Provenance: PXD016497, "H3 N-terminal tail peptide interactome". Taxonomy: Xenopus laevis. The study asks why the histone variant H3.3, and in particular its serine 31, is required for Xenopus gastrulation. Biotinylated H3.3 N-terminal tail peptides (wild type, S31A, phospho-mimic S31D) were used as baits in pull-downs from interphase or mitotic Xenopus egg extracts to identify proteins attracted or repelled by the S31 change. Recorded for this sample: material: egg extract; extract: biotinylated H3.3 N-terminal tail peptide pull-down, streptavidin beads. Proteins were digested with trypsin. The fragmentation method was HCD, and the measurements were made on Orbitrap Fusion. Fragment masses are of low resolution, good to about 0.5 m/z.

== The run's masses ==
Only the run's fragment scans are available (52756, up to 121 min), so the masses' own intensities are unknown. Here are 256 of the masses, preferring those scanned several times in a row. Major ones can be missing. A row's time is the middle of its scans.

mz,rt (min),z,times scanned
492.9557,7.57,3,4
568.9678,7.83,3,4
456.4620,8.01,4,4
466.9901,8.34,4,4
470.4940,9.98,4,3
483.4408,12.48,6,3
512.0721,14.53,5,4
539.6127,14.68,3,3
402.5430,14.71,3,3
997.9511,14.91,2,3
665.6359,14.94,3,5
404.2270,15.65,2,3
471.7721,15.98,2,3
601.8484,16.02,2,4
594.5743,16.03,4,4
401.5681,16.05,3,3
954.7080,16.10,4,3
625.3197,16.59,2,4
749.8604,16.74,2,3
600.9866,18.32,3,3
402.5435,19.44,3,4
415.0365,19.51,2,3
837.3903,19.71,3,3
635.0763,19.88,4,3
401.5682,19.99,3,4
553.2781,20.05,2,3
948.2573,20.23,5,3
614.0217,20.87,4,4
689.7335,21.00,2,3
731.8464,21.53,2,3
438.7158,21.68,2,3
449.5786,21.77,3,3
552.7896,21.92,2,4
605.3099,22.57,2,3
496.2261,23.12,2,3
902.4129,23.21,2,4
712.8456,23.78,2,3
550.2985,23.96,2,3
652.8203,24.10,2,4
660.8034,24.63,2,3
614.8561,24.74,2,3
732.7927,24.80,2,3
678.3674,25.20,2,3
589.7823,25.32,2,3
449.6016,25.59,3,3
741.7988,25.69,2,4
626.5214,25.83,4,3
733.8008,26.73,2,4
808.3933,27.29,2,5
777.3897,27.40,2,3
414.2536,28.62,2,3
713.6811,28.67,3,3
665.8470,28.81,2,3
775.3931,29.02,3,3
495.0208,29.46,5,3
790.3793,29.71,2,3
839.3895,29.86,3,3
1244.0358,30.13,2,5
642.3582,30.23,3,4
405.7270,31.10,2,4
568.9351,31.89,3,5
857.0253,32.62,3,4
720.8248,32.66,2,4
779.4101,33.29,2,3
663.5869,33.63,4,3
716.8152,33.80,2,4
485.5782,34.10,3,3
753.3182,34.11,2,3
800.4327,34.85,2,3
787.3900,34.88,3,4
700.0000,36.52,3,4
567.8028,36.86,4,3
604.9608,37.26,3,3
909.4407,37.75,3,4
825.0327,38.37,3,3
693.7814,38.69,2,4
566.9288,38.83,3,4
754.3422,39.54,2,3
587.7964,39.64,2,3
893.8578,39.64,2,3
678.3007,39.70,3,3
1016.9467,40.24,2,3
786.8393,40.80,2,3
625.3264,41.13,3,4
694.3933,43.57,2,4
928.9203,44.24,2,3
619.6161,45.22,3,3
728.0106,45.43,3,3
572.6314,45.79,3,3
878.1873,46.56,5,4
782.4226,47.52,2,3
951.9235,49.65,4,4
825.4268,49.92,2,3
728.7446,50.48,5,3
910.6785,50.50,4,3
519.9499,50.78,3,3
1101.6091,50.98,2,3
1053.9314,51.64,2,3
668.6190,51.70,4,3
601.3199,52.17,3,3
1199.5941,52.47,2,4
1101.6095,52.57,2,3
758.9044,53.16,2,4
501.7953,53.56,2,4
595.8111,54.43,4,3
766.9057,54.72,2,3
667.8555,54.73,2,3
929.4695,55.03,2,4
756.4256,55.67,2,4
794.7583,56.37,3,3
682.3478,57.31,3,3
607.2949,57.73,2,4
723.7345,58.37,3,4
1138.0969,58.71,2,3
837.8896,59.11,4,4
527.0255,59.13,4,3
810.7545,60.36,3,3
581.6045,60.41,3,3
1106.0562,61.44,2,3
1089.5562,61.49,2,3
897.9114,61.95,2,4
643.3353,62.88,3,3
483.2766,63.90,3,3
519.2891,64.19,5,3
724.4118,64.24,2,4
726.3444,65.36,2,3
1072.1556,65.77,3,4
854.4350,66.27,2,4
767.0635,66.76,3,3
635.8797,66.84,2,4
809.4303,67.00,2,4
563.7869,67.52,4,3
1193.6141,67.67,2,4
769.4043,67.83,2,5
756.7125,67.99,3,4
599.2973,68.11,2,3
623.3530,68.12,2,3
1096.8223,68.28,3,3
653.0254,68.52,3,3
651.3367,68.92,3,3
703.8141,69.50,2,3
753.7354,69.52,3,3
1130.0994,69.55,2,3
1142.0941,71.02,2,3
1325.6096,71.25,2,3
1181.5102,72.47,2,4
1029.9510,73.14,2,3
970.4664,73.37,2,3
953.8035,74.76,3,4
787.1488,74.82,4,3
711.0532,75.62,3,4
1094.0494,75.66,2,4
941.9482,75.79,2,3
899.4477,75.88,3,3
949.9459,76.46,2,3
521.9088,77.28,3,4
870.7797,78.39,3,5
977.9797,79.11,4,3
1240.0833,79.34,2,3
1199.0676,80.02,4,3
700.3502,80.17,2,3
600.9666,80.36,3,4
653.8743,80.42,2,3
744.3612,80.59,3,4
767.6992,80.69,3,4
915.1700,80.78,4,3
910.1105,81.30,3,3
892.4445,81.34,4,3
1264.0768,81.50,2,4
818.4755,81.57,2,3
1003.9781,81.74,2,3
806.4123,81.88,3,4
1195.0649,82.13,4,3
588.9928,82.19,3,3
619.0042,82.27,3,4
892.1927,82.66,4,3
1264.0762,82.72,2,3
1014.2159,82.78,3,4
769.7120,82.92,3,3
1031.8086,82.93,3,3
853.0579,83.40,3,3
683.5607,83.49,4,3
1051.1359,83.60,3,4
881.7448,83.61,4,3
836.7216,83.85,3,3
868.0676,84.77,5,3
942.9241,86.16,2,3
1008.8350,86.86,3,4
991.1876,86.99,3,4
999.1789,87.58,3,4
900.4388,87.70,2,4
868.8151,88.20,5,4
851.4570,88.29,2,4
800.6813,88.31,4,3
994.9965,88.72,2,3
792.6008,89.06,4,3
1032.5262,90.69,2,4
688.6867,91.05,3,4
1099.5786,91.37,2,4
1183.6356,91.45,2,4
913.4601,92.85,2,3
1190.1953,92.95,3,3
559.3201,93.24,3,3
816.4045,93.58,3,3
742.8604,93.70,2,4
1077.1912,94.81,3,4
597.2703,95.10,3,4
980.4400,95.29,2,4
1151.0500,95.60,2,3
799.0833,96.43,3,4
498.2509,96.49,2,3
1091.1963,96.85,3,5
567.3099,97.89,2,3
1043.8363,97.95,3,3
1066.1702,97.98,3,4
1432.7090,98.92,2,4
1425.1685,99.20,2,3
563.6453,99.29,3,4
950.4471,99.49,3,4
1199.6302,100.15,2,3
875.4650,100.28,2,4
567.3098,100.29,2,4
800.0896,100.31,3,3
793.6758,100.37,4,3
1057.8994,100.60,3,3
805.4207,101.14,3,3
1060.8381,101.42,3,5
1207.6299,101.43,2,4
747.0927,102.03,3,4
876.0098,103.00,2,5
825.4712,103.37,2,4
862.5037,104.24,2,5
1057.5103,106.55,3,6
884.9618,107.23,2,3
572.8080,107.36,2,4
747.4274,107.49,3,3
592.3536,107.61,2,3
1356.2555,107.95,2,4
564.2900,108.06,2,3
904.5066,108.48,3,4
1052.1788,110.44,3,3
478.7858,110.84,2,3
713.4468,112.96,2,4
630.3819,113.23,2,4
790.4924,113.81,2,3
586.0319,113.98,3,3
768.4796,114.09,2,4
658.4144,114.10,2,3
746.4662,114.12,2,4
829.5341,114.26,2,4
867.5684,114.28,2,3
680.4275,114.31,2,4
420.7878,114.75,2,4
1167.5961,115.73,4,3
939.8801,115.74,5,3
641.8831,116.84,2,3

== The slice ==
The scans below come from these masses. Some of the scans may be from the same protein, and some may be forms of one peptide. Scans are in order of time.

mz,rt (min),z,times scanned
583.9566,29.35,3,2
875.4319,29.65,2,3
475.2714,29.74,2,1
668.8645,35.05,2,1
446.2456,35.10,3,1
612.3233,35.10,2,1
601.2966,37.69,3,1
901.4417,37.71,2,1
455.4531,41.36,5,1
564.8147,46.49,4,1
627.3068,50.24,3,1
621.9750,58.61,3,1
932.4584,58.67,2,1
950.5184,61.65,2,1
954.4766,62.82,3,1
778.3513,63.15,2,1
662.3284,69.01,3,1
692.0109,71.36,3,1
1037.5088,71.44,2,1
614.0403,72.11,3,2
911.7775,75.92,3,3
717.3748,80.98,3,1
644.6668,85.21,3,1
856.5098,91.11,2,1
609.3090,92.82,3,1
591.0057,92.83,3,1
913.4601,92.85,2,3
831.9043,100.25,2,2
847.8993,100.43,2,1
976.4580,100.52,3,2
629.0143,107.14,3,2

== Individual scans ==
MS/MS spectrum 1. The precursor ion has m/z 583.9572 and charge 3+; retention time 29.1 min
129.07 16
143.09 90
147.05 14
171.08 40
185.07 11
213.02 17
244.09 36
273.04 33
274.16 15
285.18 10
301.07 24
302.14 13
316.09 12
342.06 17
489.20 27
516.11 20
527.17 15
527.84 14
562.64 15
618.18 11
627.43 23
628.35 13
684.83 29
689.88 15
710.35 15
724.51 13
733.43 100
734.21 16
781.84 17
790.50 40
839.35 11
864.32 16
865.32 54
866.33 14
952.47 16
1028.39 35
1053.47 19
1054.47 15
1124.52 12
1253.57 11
Ion assignments:
y1-18	129.07
a2	143.09
y1	147.05
b2	171.08
y2	244.09
b3	285.18
y12^3	489.20
y8^2 or y13^3	527.17
y9^2	562.64
y10^2	627.43
y11^2	684.83
y5	710.35
y12-18^2	724.51
y12^2	733.43
y13-17^2 or y13-18^2	781.84
y13^2	790.50
y7	952.47
y8	1053.47
y8 isotope	1054.47
y9	1124.52
y10	1253.57
Peptide: AVNPDEATNQYRFPK (confidence 0.99)
From: TRPM8 channel-associated factor homolog (LOC108711268, A0A1L8GZZ1)

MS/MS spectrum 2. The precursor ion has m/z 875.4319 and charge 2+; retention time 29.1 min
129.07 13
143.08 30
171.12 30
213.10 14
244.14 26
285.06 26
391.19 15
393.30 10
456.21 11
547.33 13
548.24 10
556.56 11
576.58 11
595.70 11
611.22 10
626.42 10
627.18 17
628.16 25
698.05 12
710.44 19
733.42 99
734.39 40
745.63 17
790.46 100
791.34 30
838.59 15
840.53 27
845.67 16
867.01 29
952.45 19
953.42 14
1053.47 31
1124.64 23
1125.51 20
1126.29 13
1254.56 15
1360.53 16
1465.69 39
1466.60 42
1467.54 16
Same neutral mass as scan 1, at another charge and at about the same time. Shared peaks include that scan's y2, y5, y7, y8, y9, y10^2, y12^2 and y13^2.
Ion assignments:
y1-18	129.07
a2	143.08
b2	171.12
y2	244.14
b3	285.06
y3	391.19
y4	547.33
b6	626.42
y10^2	627.18
y5	710.44
y12^2	733.42
y13^2	790.46
y6	838.59
y7	952.45
y7 isotope	953.42
y8	1053.47
y9	1124.64
y9 isotope	1125.51
y12	1465.69
y12 isotope	1466.60
Peptide: AVNPDEATNQYRFPK (confidence 0.99)
From: TRPM8 channel-associated factor homolog (LOC108711268, A0A1L8GZZ1)

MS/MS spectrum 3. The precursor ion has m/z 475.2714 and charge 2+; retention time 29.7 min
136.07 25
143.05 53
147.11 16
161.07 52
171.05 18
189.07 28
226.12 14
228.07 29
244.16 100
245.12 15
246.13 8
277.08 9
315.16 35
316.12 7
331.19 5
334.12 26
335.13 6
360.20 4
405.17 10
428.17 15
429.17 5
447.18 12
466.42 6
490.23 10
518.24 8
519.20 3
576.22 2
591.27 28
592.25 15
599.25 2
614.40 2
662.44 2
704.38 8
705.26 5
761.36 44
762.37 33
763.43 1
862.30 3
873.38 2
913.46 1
Ion assignments:
immonium Y	136.07
y1	147.11
a2	161.07
b2-18	171.05
b2	189.07
y2-18	226.12
b3-18	228.07
y2	244.16
y3	315.16
a4	331.19
y4	428.17
y4 isotope	429.17
parent-18^2	466.42
y5	591.27
y6	704.38
y7	761.36
Peptide: STGLYLAPK (confidence 0.99)
From: TRPM8 channel-associated factor homolog (LOC108711268, A0A1L8GZZ1)

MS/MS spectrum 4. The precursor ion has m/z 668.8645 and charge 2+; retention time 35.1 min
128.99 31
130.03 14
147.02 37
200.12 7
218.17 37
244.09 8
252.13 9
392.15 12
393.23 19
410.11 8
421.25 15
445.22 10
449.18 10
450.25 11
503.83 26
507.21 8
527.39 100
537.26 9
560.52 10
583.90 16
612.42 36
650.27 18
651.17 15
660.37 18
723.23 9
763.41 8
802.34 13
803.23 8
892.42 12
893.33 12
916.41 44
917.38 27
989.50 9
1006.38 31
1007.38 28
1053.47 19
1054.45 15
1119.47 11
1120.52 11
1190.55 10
Ion assignments:
y1-18	128.99
y1	147.02
y2-18	200.12
y2	218.17
a4	393.23
b4	421.25
y4	445.22
b9^2	503.83
a5	507.21
y9^2	527.39
b10^2	560.52
y10^2	583.90
y11^2	612.42
b6	650.27
b7	763.41
y7	802.34
y7 isotope	803.23
b8	892.42
y8	916.41
y8 isotope	917.38
b9-17	989.50
b9	1006.38
y9	1053.47
y9 isotope	1054.45
b10	1119.47
b11	1190.55
Peptide: IGIHNDLENLAK (confidence 0.99)
From: TRPM8 channel-associated factor homolog (LOC108711268, A0A1L8GZZ1)

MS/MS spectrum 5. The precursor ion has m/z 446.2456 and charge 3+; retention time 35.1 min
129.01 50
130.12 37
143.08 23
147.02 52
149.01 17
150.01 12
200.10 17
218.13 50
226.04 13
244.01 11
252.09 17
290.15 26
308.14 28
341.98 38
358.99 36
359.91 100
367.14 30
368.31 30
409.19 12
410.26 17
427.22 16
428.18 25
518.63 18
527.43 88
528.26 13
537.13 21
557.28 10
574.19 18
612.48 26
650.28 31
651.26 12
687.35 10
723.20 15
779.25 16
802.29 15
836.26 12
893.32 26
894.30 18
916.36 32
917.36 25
Same neutral mass as scan 4, in a different charge state and at about the same time. Recurring here: that scan's b6, y1, y2, y7, y8, y9^2 and y11^2.
Ion assignments:
y1-18	129.01
a2	143.08
y1	147.02
y2-18	200.10
y2	218.13
y4-18	427.22
y4-17	428.18
y9^2	527.43
y5-17	557.28
y5	574.19
y11^2	612.48
b6	650.28
b6 isotope	651.26
y6	687.35
y7	802.29
y8	916.36
Peptide: IGIHNDLENLAK (confidence 0.99)
From: TRPM8 channel-associated factor homolog (LOC108711268, A0A1L8GZZ1)

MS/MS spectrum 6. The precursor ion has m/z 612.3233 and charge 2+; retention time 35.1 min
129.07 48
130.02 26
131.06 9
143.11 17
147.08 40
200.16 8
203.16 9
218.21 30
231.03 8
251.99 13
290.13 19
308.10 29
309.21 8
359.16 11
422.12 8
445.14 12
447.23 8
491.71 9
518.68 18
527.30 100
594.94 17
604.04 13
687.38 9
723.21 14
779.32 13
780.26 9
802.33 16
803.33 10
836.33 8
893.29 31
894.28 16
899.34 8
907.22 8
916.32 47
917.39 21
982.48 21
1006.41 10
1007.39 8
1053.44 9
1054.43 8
Compared with scan 4, this peptide measures about 113.08 Da lighter. Shared peaks include scan 4's y1, y2, y4, y7, y8, y9 and y9^2. Shifted by that mass, divided by the ion's charge: that scan's b4 to 308.10 (b3 here), b8 to 779.32 (b7 here), b9 to 893.29 (b8 here), b9^2 to 447.23 (b8^2 here), b10 to 1006.41 (b9 here).
Ion assignments:
y1-18	129.07
a2	143.11
y1	147.08
y2-18	200.16
y2	218.21
b3-18	290.13
b3	308.10
b4	422.12
y4	445.14
b8^2	447.23
y9^2	527.30
y6	687.38
b7	779.32
y7	802.33
y7 isotope	803.33
b8	893.29
b8 isotope	894.28
y8-17	899.34
y8	916.32
y8 isotope	917.39
b9	1006.41
y9	1053.44
Peptide: GIHNDLENLAK (confidence 0.99)
From: TRPM8 channel-associated factor homolog (LOC108711268, A0A1L8GZZ1)

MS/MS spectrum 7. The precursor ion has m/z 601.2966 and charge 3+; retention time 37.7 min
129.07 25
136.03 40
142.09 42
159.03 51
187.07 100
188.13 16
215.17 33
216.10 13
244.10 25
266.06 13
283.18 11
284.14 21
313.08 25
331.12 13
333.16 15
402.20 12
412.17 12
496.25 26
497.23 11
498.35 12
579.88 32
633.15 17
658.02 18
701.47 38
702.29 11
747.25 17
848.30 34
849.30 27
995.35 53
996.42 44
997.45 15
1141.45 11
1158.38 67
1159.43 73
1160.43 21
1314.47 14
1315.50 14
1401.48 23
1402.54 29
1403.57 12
Ion assignments:
y1-18	129.07
immonium Y	136.03
a2	187.07
b2	215.17
b3-18	284.14
y3	333.16
y4	496.25
y4 isotope	497.23
y8^2	498.35
y9^2	579.88
y5	633.15
y11^2	658.02
y12^2	701.47
y6	747.25
y7	848.30
y8	995.35
y9-17 or a11	1141.45
y9	1158.38
y11	1314.47
y12	1401.48
Peptide: ITSVSGVYFTNHYGEK (confidence 0.99)
From: TRPM8 channel-associated factor homolog (LOC108711268, A0A1L8GZZ1)

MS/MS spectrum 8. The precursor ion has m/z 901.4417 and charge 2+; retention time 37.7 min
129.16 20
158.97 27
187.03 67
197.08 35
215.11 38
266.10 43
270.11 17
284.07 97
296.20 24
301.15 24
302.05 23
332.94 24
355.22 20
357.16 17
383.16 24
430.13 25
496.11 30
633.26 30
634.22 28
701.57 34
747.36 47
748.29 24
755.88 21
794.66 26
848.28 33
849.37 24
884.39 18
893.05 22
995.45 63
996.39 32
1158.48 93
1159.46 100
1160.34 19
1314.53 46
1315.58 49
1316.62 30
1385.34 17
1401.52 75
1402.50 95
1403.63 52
Same neutral mass as scan 7, in a different charge state and at about the same time. The peaks in common include scan 7's y5, y6, y7, y8, y9, y11, y12 and y12^2.
Ion assignments:
y1-18	129.16
a2	187.03
b2-18	197.08
b2	215.11
b3-18	284.07
b4-18	383.16
y4	496.11
y5	633.26
y12^2	701.57
y6	747.36
y6 isotope	748.29
y14^2	794.66
y7	848.28
y8	995.45
y8 isotope	996.39
y9	1158.48
y11	1314.53
y12	1401.52
Peptide: ITSVSGVYFTNHYGEK (confidence 0.99)
From: TRPM8 channel-associated factor homolog (LOC108711268, A0A1L8GZZ1)

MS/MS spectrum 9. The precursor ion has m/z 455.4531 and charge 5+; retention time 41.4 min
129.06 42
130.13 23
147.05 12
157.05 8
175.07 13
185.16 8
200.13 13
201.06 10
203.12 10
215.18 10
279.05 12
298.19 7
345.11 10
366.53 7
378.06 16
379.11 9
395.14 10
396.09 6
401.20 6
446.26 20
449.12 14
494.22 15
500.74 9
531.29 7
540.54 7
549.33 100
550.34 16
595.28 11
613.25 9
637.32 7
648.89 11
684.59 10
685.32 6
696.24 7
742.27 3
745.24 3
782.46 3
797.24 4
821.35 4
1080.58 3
Ion assignments:
y1-18	157.05
y1	175.07
b2	279.05
b3	378.06
y3	401.20
b4	449.12
y8^2	500.74
y9^2	549.33
y10^2	613.25
y11^2	648.89
y12^2	684.59
y9-17	1080.58
Peptide: M[+15.9949]MVAITELAAKPAKFPRPER isolated at M+1 (confidence 0.65); MM[+15.9949]VAITELAAKPAKFPRPER isolated at M+1 (confidence 0.35)
From: TRPM8 channel-associated factor homolog (LOC108711268, A0A1L8GZZ1)

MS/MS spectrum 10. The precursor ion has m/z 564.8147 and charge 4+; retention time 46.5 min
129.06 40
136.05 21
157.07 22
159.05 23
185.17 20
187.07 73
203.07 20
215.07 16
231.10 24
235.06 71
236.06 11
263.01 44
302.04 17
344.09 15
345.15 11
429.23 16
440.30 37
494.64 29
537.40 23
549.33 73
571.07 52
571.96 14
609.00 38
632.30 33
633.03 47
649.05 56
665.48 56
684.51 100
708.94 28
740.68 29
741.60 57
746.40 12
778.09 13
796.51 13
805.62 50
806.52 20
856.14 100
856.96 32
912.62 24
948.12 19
Ion assignments:
y1-18	157.07
a2	235.06
b2	263.01
b3-18	344.09
y13^3	494.64
y14^3	537.40
y9^2	549.33
y15^3	571.07
y16^3	609.00
y11^2	649.05
y18^3	665.48
y12^2	684.51
y14-18^2	796.51
y14^2	805.62
y15^2	856.14
y16^2	912.62
y17^2	948.12
Peptide: MMVAITELAAKPAKFPRPER (confidence 0.99)
From: TRPM8 channel-associated factor homolog (LOC108711268, A0A1L8GZZ1)

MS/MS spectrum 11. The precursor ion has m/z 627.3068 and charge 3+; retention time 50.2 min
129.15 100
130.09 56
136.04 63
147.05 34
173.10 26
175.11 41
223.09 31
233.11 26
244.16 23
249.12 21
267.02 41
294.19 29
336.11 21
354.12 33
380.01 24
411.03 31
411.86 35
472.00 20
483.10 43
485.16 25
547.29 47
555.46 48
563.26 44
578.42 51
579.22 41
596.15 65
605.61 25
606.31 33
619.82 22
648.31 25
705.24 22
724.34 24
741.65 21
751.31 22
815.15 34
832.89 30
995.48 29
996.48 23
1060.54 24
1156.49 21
Ion assignments:
y1	147.05
y2	294.19
b3-18	336.11
b3	354.12
b7^2	411.03
b4	483.10
y13^3	555.46
b5	596.15
b6	724.34
y6	815.15
y13^2	832.89
y9	1156.49
Peptide: SEHELKPPFSTWM[+15.9949]FK (confidence 0.99)
From: TRPM8 channel-associated factor homolog (LOC108711268, A0A1L8GZZ1)

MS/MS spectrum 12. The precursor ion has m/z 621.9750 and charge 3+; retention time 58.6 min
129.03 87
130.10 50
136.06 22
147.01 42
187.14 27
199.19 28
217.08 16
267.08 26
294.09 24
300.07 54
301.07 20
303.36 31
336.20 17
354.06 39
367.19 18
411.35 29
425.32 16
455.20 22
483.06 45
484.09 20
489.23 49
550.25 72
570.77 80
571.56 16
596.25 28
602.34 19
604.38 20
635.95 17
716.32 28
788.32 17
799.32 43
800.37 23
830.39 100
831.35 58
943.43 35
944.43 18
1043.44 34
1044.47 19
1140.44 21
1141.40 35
Relative to scan 11, this peptide measures about 16.00 Da lighter. Recurring here: scan 11's b3, b4, b5, b7^2, y1 and y2. Moved by the same mass, divided by the ion's charge: that scan's y6 to 799.32, y9 to 1140.44, y13^3 to 550.25.
Ion assignments:
y1-18	129.03
y1	147.01
b2	217.08
y2	294.09
b3	354.06
b7^2	411.35
y3	425.32
a4 or y11-18^3	455.20
b4	483.06
b4 isotope	484.09
y13^3	550.25
y9^2	570.77
b5	596.25
y6	799.32
y6 isotope	800.37
y8	1043.44
y8 isotope	1044.47
y9	1140.44
Peptide: SEHELKPPFSTWMFK (confidence 0.99)
From: TRPM8 channel-associated factor homolog (LOC108711268, A0A1L8GZZ1)

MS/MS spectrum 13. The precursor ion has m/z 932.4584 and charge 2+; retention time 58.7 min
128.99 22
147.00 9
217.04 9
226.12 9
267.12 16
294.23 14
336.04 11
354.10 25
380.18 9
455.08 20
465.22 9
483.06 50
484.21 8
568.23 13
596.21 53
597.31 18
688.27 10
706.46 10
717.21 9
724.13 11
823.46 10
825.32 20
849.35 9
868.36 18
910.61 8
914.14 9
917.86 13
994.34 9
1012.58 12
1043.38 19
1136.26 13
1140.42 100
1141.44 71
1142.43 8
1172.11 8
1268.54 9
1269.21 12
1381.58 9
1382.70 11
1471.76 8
Same neutral mass as scan 12, in a different charge state and at about the same time. The peaks in common include scan 12's b2, b3, b4, b5, y1, y2, y8 and y9.
Ion assignments:
y1-18	128.99
y1	147.00
b2	217.04
y2	294.23
b3-18	336.04
b3	354.10
a4	455.08
b4	483.06
b4 isotope	484.21
b5	596.21
b5 isotope	597.31
b6	724.13
y8	1043.38
y9	1140.42
y9 isotope	1141.44
y10	1268.54
y11	1381.58
Peptide: SEHELKPPFSTWMFK (confidence 0.99)
From: TRPM8 channel-associated factor homolog (LOC108711268, A0A1L8GZZ1)

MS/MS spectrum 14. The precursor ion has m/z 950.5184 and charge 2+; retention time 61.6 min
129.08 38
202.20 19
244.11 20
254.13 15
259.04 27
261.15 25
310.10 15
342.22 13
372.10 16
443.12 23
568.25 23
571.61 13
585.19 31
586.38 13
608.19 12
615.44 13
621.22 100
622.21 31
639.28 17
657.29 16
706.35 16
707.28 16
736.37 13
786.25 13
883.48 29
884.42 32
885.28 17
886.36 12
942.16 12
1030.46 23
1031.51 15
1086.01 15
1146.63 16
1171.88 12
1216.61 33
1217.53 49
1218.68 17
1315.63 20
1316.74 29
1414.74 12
Ion assignments:
y1-18	129.08
b2	202.20
y2-17	244.11
b3	259.04
y2	261.15
b4	372.10
b6-17	568.25
b6	585.19
b6 isotope	586.38
y5	615.44
y8	883.48
y17-18^2	884.42
y9	1030.46
y9 isotope	1031.51
y11	1216.61
y12	1315.63
y13	1414.74
Peptide: NSGLNVVADFPGNKILNK (confidence 0.99)
From: TRPM8 channel-associated factor homolog (LOC108711268, A0A1L8GZZ1)

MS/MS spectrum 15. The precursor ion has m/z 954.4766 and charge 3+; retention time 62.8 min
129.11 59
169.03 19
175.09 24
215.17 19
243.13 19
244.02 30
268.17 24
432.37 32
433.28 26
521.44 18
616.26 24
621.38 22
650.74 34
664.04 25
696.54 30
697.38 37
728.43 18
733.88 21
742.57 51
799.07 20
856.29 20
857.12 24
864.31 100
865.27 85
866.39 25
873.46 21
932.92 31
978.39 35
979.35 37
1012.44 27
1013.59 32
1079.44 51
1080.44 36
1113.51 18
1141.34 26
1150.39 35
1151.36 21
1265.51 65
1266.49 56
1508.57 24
Ion assignments:
y1	175.09
a2	215.17
b2	243.13
b4^2	244.02
y3	432.37
b9^2	521.44
b5	616.26
b11^2	621.38
b13-17^2 or b13-18^2	733.88
b13^2	742.57
b14^2	799.07
b15^2 or b7-17	856.29
y7	864.31
b7	873.46
y8	978.39
y9	1079.44
y9 isotope	1080.44
y10	1150.39
y10 isotope	1151.36
y11	1265.51
y11 isotope	1266.49
Peptide: KNIMEKEPAVTIEIDATNPGYDAWR (confidence 0.99)
From: TRPM8 channel-associated factor homolog (LOC108711268, A0A1L8GZZ1)

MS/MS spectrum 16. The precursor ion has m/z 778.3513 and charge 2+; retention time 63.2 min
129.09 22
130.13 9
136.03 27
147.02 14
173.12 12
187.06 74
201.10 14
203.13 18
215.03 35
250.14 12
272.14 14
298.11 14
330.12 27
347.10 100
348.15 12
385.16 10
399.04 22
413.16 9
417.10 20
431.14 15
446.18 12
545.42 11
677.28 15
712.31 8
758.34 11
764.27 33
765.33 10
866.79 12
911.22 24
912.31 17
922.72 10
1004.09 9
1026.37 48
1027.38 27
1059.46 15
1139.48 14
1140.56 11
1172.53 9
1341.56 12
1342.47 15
Ion assignments:
y1-18	129.09
y1	147.02
a2	187.06
b2	215.03
y2	250.14
b3 or y3-17	330.12
y3	347.10
b4-18	399.04
b4	417.10
y4	446.18
y7	677.28
y8	764.27
y8 isotope	765.33
y9	911.22
y9 isotope	912.31
y10	1026.37
y10 isotope	1027.38
y11	1139.48
y11 isotope	1140.56
y13	1341.56
Peptide: DVDSLDFSGSSVPCK (confidence 0.99)
From: TRPM8 channel-associated factor homolog (LOC108711268, A0A1L8GZZ1)

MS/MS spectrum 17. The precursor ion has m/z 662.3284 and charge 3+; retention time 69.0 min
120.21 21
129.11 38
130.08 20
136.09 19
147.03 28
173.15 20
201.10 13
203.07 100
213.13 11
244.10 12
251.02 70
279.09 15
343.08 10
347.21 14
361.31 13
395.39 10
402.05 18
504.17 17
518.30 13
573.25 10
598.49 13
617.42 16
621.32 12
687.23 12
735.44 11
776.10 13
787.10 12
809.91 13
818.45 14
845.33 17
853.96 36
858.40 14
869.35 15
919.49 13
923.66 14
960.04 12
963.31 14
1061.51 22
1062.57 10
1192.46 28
Ion assignments:
y1-18	129.11
y1	147.03
a2	251.02
b2	279.09
y3	347.21
b9-18^2	504.17
y5-17	573.25
y14^2	818.45
y15^2	853.96
y16^2	919.49
y9	1061.51
y9 isotope	1062.57
y10	1192.46
Peptide: FMATNDLMTELQKDSIK (confidence 0.90)
From: TATA-binding protein interacting (TIP20) domain-containing protein (XELAEV_18017531mg, A0A974DDC4)

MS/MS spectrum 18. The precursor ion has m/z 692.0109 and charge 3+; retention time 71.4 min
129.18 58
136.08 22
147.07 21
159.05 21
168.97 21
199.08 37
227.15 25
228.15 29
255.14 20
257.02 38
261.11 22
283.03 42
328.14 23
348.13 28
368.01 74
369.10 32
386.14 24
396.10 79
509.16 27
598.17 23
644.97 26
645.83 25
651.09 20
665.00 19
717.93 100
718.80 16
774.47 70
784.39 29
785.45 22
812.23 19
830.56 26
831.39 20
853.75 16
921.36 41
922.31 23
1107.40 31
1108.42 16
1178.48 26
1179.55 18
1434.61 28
Ion assignments:
y1-18	129.18
immonium Y	136.08
y1	147.07
immonium W	159.05
b2-18	168.97
y2	261.11
b4-18	283.03
y3	348.13
a5	386.14
b5-18	396.10
b6-18	509.16
y5	598.17
y10-18^2	644.97
y12^2	717.93
y13^2	774.47
y6	784.39
y7	921.36
y7 isotope	922.31
y8	1107.40
y8 isotope	1108.42
y9	1178.48
y9 isotope	1179.55
y12	1434.61
Peptide: EGGGLLIGAQAWHWSYSNK (confidence 0.99)
From: TRPM8 channel-associated factor homolog (LOC108711268, A0A1L8GZZ1)

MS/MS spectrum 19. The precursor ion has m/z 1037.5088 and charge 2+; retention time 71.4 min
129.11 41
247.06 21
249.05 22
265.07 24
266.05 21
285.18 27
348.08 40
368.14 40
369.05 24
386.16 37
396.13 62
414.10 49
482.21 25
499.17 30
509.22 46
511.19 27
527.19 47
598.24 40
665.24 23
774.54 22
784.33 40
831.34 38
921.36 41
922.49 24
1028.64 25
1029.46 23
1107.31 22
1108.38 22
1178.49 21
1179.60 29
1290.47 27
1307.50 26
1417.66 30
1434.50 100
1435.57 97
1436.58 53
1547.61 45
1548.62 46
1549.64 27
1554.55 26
Same neutral mass as scan 18, in a different charge state and at about the same time. The peaks in common include that scan's y3, y5, y6, y7, y8, y9, y12 and y13^2.
Ion assignments:
y1-18	129.11
y3	348.08
a5	386.16
b5-18	396.13
b5	414.10
a6	499.17
b6-18	509.22
y4	511.19
b6	527.19
y5	598.24
y13^2	774.54
y6	784.33
y14^2	831.34
y7	921.36
y7 isotope	922.49
parent-18^2	1028.64
y8	1107.31
y9	1178.49
b13	1290.47
y12	1434.50
y12 isotope	1435.57
y13	1547.61
y13 isotope	1548.62
Peptide: EGGGLLIGAQAWHWSYSNK (confidence 0.99)
From: TRPM8 channel-associated factor homolog (LOC108711268, A0A1L8GZZ1)

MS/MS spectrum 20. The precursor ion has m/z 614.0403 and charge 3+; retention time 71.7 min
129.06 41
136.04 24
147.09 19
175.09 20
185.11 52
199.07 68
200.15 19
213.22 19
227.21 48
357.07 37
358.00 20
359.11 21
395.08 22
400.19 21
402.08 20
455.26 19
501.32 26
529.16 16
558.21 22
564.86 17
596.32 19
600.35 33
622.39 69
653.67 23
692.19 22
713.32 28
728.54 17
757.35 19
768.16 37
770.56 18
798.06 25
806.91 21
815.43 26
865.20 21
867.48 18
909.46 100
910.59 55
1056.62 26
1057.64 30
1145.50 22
Ion assignments:
y1-18	129.06
y1	147.09
a2	199.07
b2	227.21
y6^2 or b7^2	357.07
y3	400.19
y8^2	455.26
y4	501.32
y9^2	529.16
y5	600.35
y6 or b7	713.32
y8	909.46
y8 isotope	910.59
y9	1056.62
Peptide: LLITGNTAFPVLVTPRK (confidence 0.99)
From: TRPM8 channel-associated factor homolog (LOC108711268, A0A1L8GZZ1)

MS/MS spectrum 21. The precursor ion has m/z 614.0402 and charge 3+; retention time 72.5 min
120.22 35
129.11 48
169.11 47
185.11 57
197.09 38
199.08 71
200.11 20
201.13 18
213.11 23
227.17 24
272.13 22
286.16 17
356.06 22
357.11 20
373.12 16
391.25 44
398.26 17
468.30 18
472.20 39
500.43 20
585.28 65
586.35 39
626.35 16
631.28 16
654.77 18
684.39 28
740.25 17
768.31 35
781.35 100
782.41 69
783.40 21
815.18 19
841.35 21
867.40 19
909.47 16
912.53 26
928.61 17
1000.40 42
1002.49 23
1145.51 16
Ion assignments:
y2	272.13
y3-17	356.06
y3	373.12
y7^2	391.25
b4	468.30
y4	472.20
y9^2	500.43
y5	585.28
b6	626.35
y6	684.39
b7	740.25
y7	781.35
b8	841.35
b9	912.53
y8	928.61
Peptide: KLLITGNTAFPVLVTPR (confidence 0.99)
From: TRPM8 channel-associated factor homolog (LOC108711268, A0A1L8GZZ1)

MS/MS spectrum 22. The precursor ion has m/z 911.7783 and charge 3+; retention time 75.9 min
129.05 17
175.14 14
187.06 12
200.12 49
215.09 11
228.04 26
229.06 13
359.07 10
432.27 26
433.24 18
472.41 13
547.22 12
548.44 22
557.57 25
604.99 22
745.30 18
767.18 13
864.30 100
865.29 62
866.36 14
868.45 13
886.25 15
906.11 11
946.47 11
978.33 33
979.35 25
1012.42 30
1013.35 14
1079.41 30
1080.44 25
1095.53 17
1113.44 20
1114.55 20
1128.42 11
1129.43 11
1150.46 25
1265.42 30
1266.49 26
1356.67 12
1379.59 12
Against scan 15, this peptide measures about 128.09 Da lighter. Shared peaks include that scan's y1, y3, y7, y8, y9, y10 and y11. Moved by the same mass: that scan's b7 to 745.30 (b6 here).
Ion assignments:
y1	175.14
a2	200.12
b2	228.04
b3	359.07
y3	432.27
y4	547.22
b6	745.30
y6	767.18
y7	864.30
y7 isotope	865.29
y17^2	946.47
y8	978.33
y8 isotope	979.35
b9 or b19^2	1012.42
y9	1079.41
y9 isotope	1080.44
b10-18	1095.53
b10	1113.44
y20-18^2	1114.55
y10	1150.46
y11	1265.42
y11 isotope	1266.49
Peptide: NIMEKEPAVTIEIDATNPGYDAWR (confidence 0.99)
From: TRPM8 channel-associated factor homolog (LOC108711268, A0A1L8GZZ1)

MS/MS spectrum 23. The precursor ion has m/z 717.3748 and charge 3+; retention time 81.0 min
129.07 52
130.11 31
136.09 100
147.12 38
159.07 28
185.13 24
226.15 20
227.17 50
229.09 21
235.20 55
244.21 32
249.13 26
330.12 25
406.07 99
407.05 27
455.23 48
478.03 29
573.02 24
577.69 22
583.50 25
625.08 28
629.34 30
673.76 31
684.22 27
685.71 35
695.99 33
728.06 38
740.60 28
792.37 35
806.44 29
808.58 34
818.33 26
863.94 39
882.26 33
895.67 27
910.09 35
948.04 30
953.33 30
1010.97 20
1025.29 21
Ion assignments:
y1-18	129.07
y1	147.12
immonium W	159.07
y2-18	226.15
y2	244.21
a2	249.13
b3-18	406.07
b3-18 isotope	407.05
y4	455.23
y5	583.50
y12^2	684.22
b12^2	728.06
y13^2	740.60
y15^2	863.94
y7	882.26
y8	953.33
y17^2	1010.97
Peptide: EFM[+15.9949]VFLNNSVAWLKPNPK (confidence 0.99)
From: TRPM8 channel-associated factor homolog (LOC108711268, A0A1L8GZZ1)

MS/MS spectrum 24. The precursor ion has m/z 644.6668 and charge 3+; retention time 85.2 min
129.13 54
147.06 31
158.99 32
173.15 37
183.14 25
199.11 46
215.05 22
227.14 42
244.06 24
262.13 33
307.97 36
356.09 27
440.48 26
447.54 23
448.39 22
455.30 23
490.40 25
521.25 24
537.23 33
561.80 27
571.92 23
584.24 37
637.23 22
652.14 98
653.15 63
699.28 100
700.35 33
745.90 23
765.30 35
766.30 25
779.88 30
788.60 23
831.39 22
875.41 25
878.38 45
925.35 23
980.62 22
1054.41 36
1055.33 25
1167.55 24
Ion assignments:
y1	147.06
immonium W	158.99
y2-18	244.06
y2	262.13
b5 or b10^2	584.24
y5	652.14
b6	699.28
b6 isotope	700.35
y6	765.30
y13^2	788.60
y7	878.38
b8	925.35
b9	1054.41
b9 isotope	1055.33
b10	1167.55
Peptide: IRSLNDPEELLGFWDK (confidence 0.99)
From: TRPM8 channel-associated factor homolog (LOC108711268, A0A1L8GZZ1)

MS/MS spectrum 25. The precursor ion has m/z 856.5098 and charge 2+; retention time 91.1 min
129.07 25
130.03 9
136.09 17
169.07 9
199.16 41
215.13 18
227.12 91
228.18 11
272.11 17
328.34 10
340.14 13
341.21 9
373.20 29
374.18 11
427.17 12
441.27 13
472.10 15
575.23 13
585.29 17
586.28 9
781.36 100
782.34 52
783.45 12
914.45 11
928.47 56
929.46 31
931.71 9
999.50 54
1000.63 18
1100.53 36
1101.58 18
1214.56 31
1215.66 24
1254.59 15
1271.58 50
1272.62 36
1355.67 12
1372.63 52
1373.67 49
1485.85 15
Relative to scan 21, the neutral mass is about 128.09 Da lighter. Shared peaks include that scan's y2, y3, y4, y5, y7 and y8. Moved by the same mass: that scan's b4 to 340.14 (b3 here).
Ion assignments:
a2	199.16
b2	227.12
y2	272.11
b3	340.14
y3	373.20
b4	441.27
y4	472.10
y5	585.29
y7	781.36
y7 isotope	782.34
b9-17	914.45
y8	928.47
y8 isotope	929.46
y9	999.50
y9 isotope	1000.63
y10	1100.53
y10 isotope	1101.58
y11	1214.56
y11 isotope	1215.66
y12-17	1254.59
y12	1271.58
y12 isotope	1272.62
y13-17	1355.67
y13	1372.63
y13 isotope	1373.67
y14	1485.85
Peptide: LLITGNTAFPVLVTPR (confidence 0.99)
From: TRPM8 channel-associated factor homolog (LOC108711268, A0A1L8GZZ1)

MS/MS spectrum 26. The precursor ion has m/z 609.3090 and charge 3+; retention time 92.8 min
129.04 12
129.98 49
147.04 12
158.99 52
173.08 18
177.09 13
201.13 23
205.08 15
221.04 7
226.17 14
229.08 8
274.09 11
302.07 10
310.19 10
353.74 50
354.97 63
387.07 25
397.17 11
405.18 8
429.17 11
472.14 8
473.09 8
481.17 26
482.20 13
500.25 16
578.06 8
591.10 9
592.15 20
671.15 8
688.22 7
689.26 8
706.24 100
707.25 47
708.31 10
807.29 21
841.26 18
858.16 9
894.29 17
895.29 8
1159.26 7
Ion assignments:
y1-18	129.04
y1-17	129.98
y1	147.04
immonium W	158.99
a2	177.09
b2	205.08
y2	310.19
y6^2	353.74
b4-18	387.07
b4	405.18
y4	481.17
b5-18	500.25
y5-17	592.15
y6-18	688.22
y6-17	689.26
y6	706.24
y6 isotope	707.25
y7	807.29
y8	894.29
y8 isotope	895.29
Peptide: FGISILDWSTPQGNYK (confidence 0.99)
From: TRPM8 channel-associated factor homolog (LOC108711268, A0A1L8GZZ1)

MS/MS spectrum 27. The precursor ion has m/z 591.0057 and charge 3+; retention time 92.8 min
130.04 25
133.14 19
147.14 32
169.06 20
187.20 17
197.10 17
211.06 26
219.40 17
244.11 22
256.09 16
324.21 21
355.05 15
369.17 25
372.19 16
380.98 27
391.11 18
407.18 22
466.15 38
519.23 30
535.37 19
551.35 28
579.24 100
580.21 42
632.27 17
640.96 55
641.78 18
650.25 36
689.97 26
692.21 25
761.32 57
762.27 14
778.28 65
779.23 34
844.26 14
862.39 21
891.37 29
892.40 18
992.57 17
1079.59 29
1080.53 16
Ion assignments:
y1-17	130.04
y1	147.14
b2	211.06
b4	369.17
y3	407.18
b5	466.15
y4	535.37
b6	579.24
b6 isotope	580.21
y5-18	632.27
y5	650.25
b7	692.21
y6-17 or b8-18	761.32
y6	778.28
y6 isotope	779.23
b9-18	862.39
y7	891.37
y7 isotope	892.40
y8	992.57
y9	1079.59
y9 isotope	1080.53
Peptide: LPASPIISTIQDQFIK (confidence 0.99)
From: TRPM8 channel-associated factor homolog (LOC108711268, A0A1L8GZZ1)

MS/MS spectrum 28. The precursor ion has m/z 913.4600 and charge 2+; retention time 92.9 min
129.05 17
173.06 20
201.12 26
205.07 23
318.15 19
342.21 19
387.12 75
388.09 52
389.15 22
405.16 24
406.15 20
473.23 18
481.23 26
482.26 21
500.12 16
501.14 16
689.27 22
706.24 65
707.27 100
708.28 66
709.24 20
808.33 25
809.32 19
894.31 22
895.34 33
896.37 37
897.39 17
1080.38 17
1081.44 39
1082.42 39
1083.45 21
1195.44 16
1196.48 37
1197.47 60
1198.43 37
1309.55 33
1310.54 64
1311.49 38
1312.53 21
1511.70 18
Same neutral mass as scan 26, in a different charge state and at about the same time. Recurring here: scan 26's b2, b4, y4, y6 and y8.
Ion assignments:
y1-18	129.05
b2	205.07
b3	318.15
b4-18	387.12
b4	405.16
y4	481.23
b5-18	500.12
y6-17	689.27
y6	706.24
y8	894.31
y9	1080.38
y10	1195.44
Peptide: FGISILDWSTPQGNYK (confidence 0.99)
From: TRPM8 channel-associated factor homolog (LOC108711268, A0A1L8GZZ1)

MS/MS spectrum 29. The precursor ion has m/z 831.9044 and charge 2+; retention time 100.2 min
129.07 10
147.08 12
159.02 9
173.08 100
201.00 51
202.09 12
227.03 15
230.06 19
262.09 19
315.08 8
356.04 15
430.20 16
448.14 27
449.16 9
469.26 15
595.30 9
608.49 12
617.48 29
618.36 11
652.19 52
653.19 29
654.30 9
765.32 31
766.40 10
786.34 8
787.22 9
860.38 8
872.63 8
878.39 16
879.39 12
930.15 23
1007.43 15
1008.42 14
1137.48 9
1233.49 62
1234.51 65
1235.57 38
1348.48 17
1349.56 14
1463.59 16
Against scan 24, this peptide measures about 269.18 Da lighter. The peaks in common include that scan's y1, y2, y5, y6 and y7. Moved by the same mass: scan 24's b6 to 430.20 (b4 here).
Ion assignments:
y1-18	129.07
y1	147.08
immonium W	159.02
a2	173.08
b2	201.00
y2	262.09
b3	315.08
b4	430.20
y3	448.14
y3 isotope	449.16
y4	595.30
y10^2	617.48
y5	652.19
y5 isotope	653.19
y6	765.32
y6 isotope	766.40
y7-18	860.38
y7	878.39
y8	1007.43
y10	1233.49
y11	1348.48
y11 isotope	1349.56
Peptide: SLNDPEELLGFWDK (confidence 0.99)
From: TRPM8 channel-associated factor homolog (LOC108711268, A0A1L8GZZ1)

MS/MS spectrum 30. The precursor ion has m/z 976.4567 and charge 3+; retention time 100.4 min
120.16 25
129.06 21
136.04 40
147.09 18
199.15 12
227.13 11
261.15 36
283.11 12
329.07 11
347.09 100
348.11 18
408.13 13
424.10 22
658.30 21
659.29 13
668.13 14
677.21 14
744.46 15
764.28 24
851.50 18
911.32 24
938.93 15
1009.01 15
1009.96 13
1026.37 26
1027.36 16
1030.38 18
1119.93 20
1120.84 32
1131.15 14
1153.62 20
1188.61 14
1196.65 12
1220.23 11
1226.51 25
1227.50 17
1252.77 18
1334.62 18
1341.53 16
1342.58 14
Against scan 16, this peptide measures about 1371.66 Da heavier. Recurring here: scan 16's y1, y3, y7, y8, y9, y10 and y13.
Ion assignments:
immonium F	120.16
y1-18	129.06
immonium Y	136.04
y1	147.09
b2	261.15
y3-18	329.07
y3	347.09
b3	424.10
b5	668.13
y7	677.21
b12^2	744.46
y8	764.28
b14^2	851.50
y9	911.32
y25^3	938.93
b17^2	1009.01
y10	1026.37
y10 isotope	1027.36
b8	1030.38
y12	1226.51
y23^2	1252.77
y24^2	1334.62
y13	1341.53
y13 isotope	1342.58
Peptide: [+42.0106]-AFYEDYKALTKDVDSLDFSGSSVPCK (confidence 0.99)
From: TRPM8 channel-associated factor homolog (LOC108711268, A0A1L8GZZ1)

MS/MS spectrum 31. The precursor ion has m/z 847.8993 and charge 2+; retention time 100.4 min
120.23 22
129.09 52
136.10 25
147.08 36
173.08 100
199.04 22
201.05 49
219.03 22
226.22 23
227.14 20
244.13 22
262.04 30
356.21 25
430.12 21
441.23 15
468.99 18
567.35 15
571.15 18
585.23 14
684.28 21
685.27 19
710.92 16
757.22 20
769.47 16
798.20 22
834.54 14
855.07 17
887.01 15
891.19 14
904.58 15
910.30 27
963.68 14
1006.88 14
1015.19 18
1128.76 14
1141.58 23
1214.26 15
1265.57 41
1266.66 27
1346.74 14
Against scan 29, the neutral mass is about 31.99 Da heavier. Recurring here: that scan's b2, b4, y1 and y2. Moved by the same mass: that scan's y5 to 684.28, y7 to 910.30, y10 to 1265.57.
Ion assignments:
y1-18	129.09
y1	147.08
a2	173.08
b2	201.05
y2-18	244.13
y2	262.04
b4	430.12
y9^2	585.23
y5	684.28
y7	910.30
y10	1265.57
y10 isotope	1266.66
Peptide: SLNDPEELLGFW[+31.9898]DK (confidence 0.85)
From: TRPM8 channel-associated factor homolog (LOC108711268, A0A1L8GZZ1)

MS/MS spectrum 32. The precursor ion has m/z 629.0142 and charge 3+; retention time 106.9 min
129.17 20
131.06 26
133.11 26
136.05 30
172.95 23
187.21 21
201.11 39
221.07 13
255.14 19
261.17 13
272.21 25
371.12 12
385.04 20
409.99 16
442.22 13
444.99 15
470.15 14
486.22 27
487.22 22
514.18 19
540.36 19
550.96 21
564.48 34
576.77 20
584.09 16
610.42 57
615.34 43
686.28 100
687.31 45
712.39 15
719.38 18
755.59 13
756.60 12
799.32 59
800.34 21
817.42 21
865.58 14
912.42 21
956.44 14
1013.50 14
Ion assignments:
a2	172.95
b2	201.11
y2-17	255.14
y2	272.21
b4	371.12
y3	385.04
a5	442.22
b5	470.15
y4	486.22
y5	615.34
y6	686.28
y6 isotope	687.31
y7	799.32
y7 isotope	800.34
y8	912.42
y9	1013.50
Peptide: AEIGVDSSLTLLAETLPR (confidence 0.99)
From: TRPM8 channel-associated factor homolog (LOC108711268, A0A1L8GZZ1)

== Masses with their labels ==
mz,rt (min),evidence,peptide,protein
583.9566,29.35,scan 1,AVNPDEATNQYRFPK,TRPM8 channel-associated factor homolog (A0A1L8GZZ1)
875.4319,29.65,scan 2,AVNPDEATNQYRFPK,TRPM8 channel-associated factor homolog (A0A1L8GZZ1)
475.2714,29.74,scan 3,STGLYLAPK,TRPM8 channel-associated factor homolog (A0A1L8GZZ1)
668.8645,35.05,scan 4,IGIHNDLENLAK,TRPM8 channel-associated factor homolog (A0A1L8GZZ1)
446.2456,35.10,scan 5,IGIHNDLENLAK,TRPM8 channel-associated factor homolog (A0A1L8GZZ1)
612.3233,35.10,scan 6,GIHNDLENLAK,TRPM8 channel-associated factor homolog (A0A1L8GZZ1)
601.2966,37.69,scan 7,ITSVSGVYFTNHYGEK,TRPM8 channel-associated factor homolog (A0A1L8GZZ1)
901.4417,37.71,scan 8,ITSVSGVYFTNHYGEK,TRPM8 channel-associated factor homolog (A0A1L8GZZ1)
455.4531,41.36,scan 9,M[+15.9949]MVAITELAAKPAKFPRPER isolated at M+1 (site uncertain),TRPM8 channel-associated factor homolog (A0A1L8GZZ1)
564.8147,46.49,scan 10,MMVAITELAAKPAKFPRPER,TRPM8 channel-associated factor homolog (A0A1L8GZZ1)
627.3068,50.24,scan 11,SEHELKPPFSTWM[+15.9949]FK,TRPM8 channel-associated factor homolog (A0A1L8GZZ1)
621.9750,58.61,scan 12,SEHELKPPFSTWMFK,TRPM8 channel-associated factor homolog (A0A1L8GZZ1)
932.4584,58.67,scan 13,SEHELKPPFSTWMFK,TRPM8 channel-associated factor homolog (A0A1L8GZZ1)
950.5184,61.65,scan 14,NSGLNVVADFPGNKILNK,TRPM8 channel-associated factor homolog (A0A1L8GZZ1)
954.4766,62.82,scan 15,KNIMEKEPAVTIEIDATNPGYDAWR,TRPM8 channel-associated factor homolog (A0A1L8GZZ1)
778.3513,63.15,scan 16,DVDSLDFSGSSVPCK,TRPM8 channel-associated factor homolog (A0A1L8GZZ1)
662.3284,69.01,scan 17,FMATNDLMTELQKDSIK,TATA-binding protein interacting (TIP20) domain-containing protein (A0A974DDC4)
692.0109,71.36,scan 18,EGGGLLIGAQAWHWSYSNK,TRPM8 channel-associated factor homolog (A0A1L8GZZ1)
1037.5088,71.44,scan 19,EGGGLLIGAQAWHWSYSNK,TRPM8 channel-associated factor homolog (A0A1L8GZZ1)
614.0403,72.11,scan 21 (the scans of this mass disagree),KLLITGNTAFPVLVTPR,TRPM8 channel-associated factor homolog (A0A1L8GZZ1)
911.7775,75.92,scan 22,NIMEKEPAVTIEIDATNPGYDAWR,TRPM8 channel-associated factor homolog (A0A1L8GZZ1)
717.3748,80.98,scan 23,EFM[+15.9949]VFLNNSVAWLKPNPK,TRPM8 channel-associated factor homolog (A0A1L8GZZ1)
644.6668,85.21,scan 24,IRSLNDPEELLGFWDK,TRPM8 channel-associated factor homolog (A0A1L8GZZ1)
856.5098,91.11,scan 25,LLITGNTAFPVLVTPR,TRPM8 channel-associated factor homolog (A0A1L8GZZ1)
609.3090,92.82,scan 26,FGISILDWSTPQGNYK,TRPM8 channel-associated factor homolog (A0A1L8GZZ1)
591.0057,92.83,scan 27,LPASPIISTIQDQFIK,TRPM8 channel-associated factor homolog (A0A1L8GZZ1)
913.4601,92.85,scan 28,FGISILDWSTPQGNYK,TRPM8 channel-associated factor homolog (A0A1L8GZZ1)
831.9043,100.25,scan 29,SLNDPEELLGFWDK,TRPM8 channel-associated factor homolog (A0A1L8GZZ1)
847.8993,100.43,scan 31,SLNDPEELLGFW[+31.9898]DK,TRPM8 channel-associated factor homolog (A0A1L8GZZ1)
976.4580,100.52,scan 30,[+42.0106]-AFYEDYKALTKDVDSLDFSGSSVPCK,TRPM8 channel-associated factor homolog (A0A1L8GZZ1)
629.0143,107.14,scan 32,AEIGVDSSLTLLAETLPR,TRPM8 channel-associated factor homolog (A0A1L8GZZ1)

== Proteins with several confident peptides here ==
- Scans 1, 2, 3, 4, 5, 6, 7, 8, 9, 10, 11, 12, 13, 14, 15, 16, 18, 19, 20, 21, 22, 23, 24, 25, 26, 27, 28, 29, 30, 31 and 32: 22 peptides of TRPM8 channel-associated factor homolog (LOC108711268, A0A1L8GZZ1). These scans cover residues 2-44, 71-106, 143-161, 173-188, 296-307, 364-412, 423-437, 448-463, 505-538 and 662-697 of its 904 residues.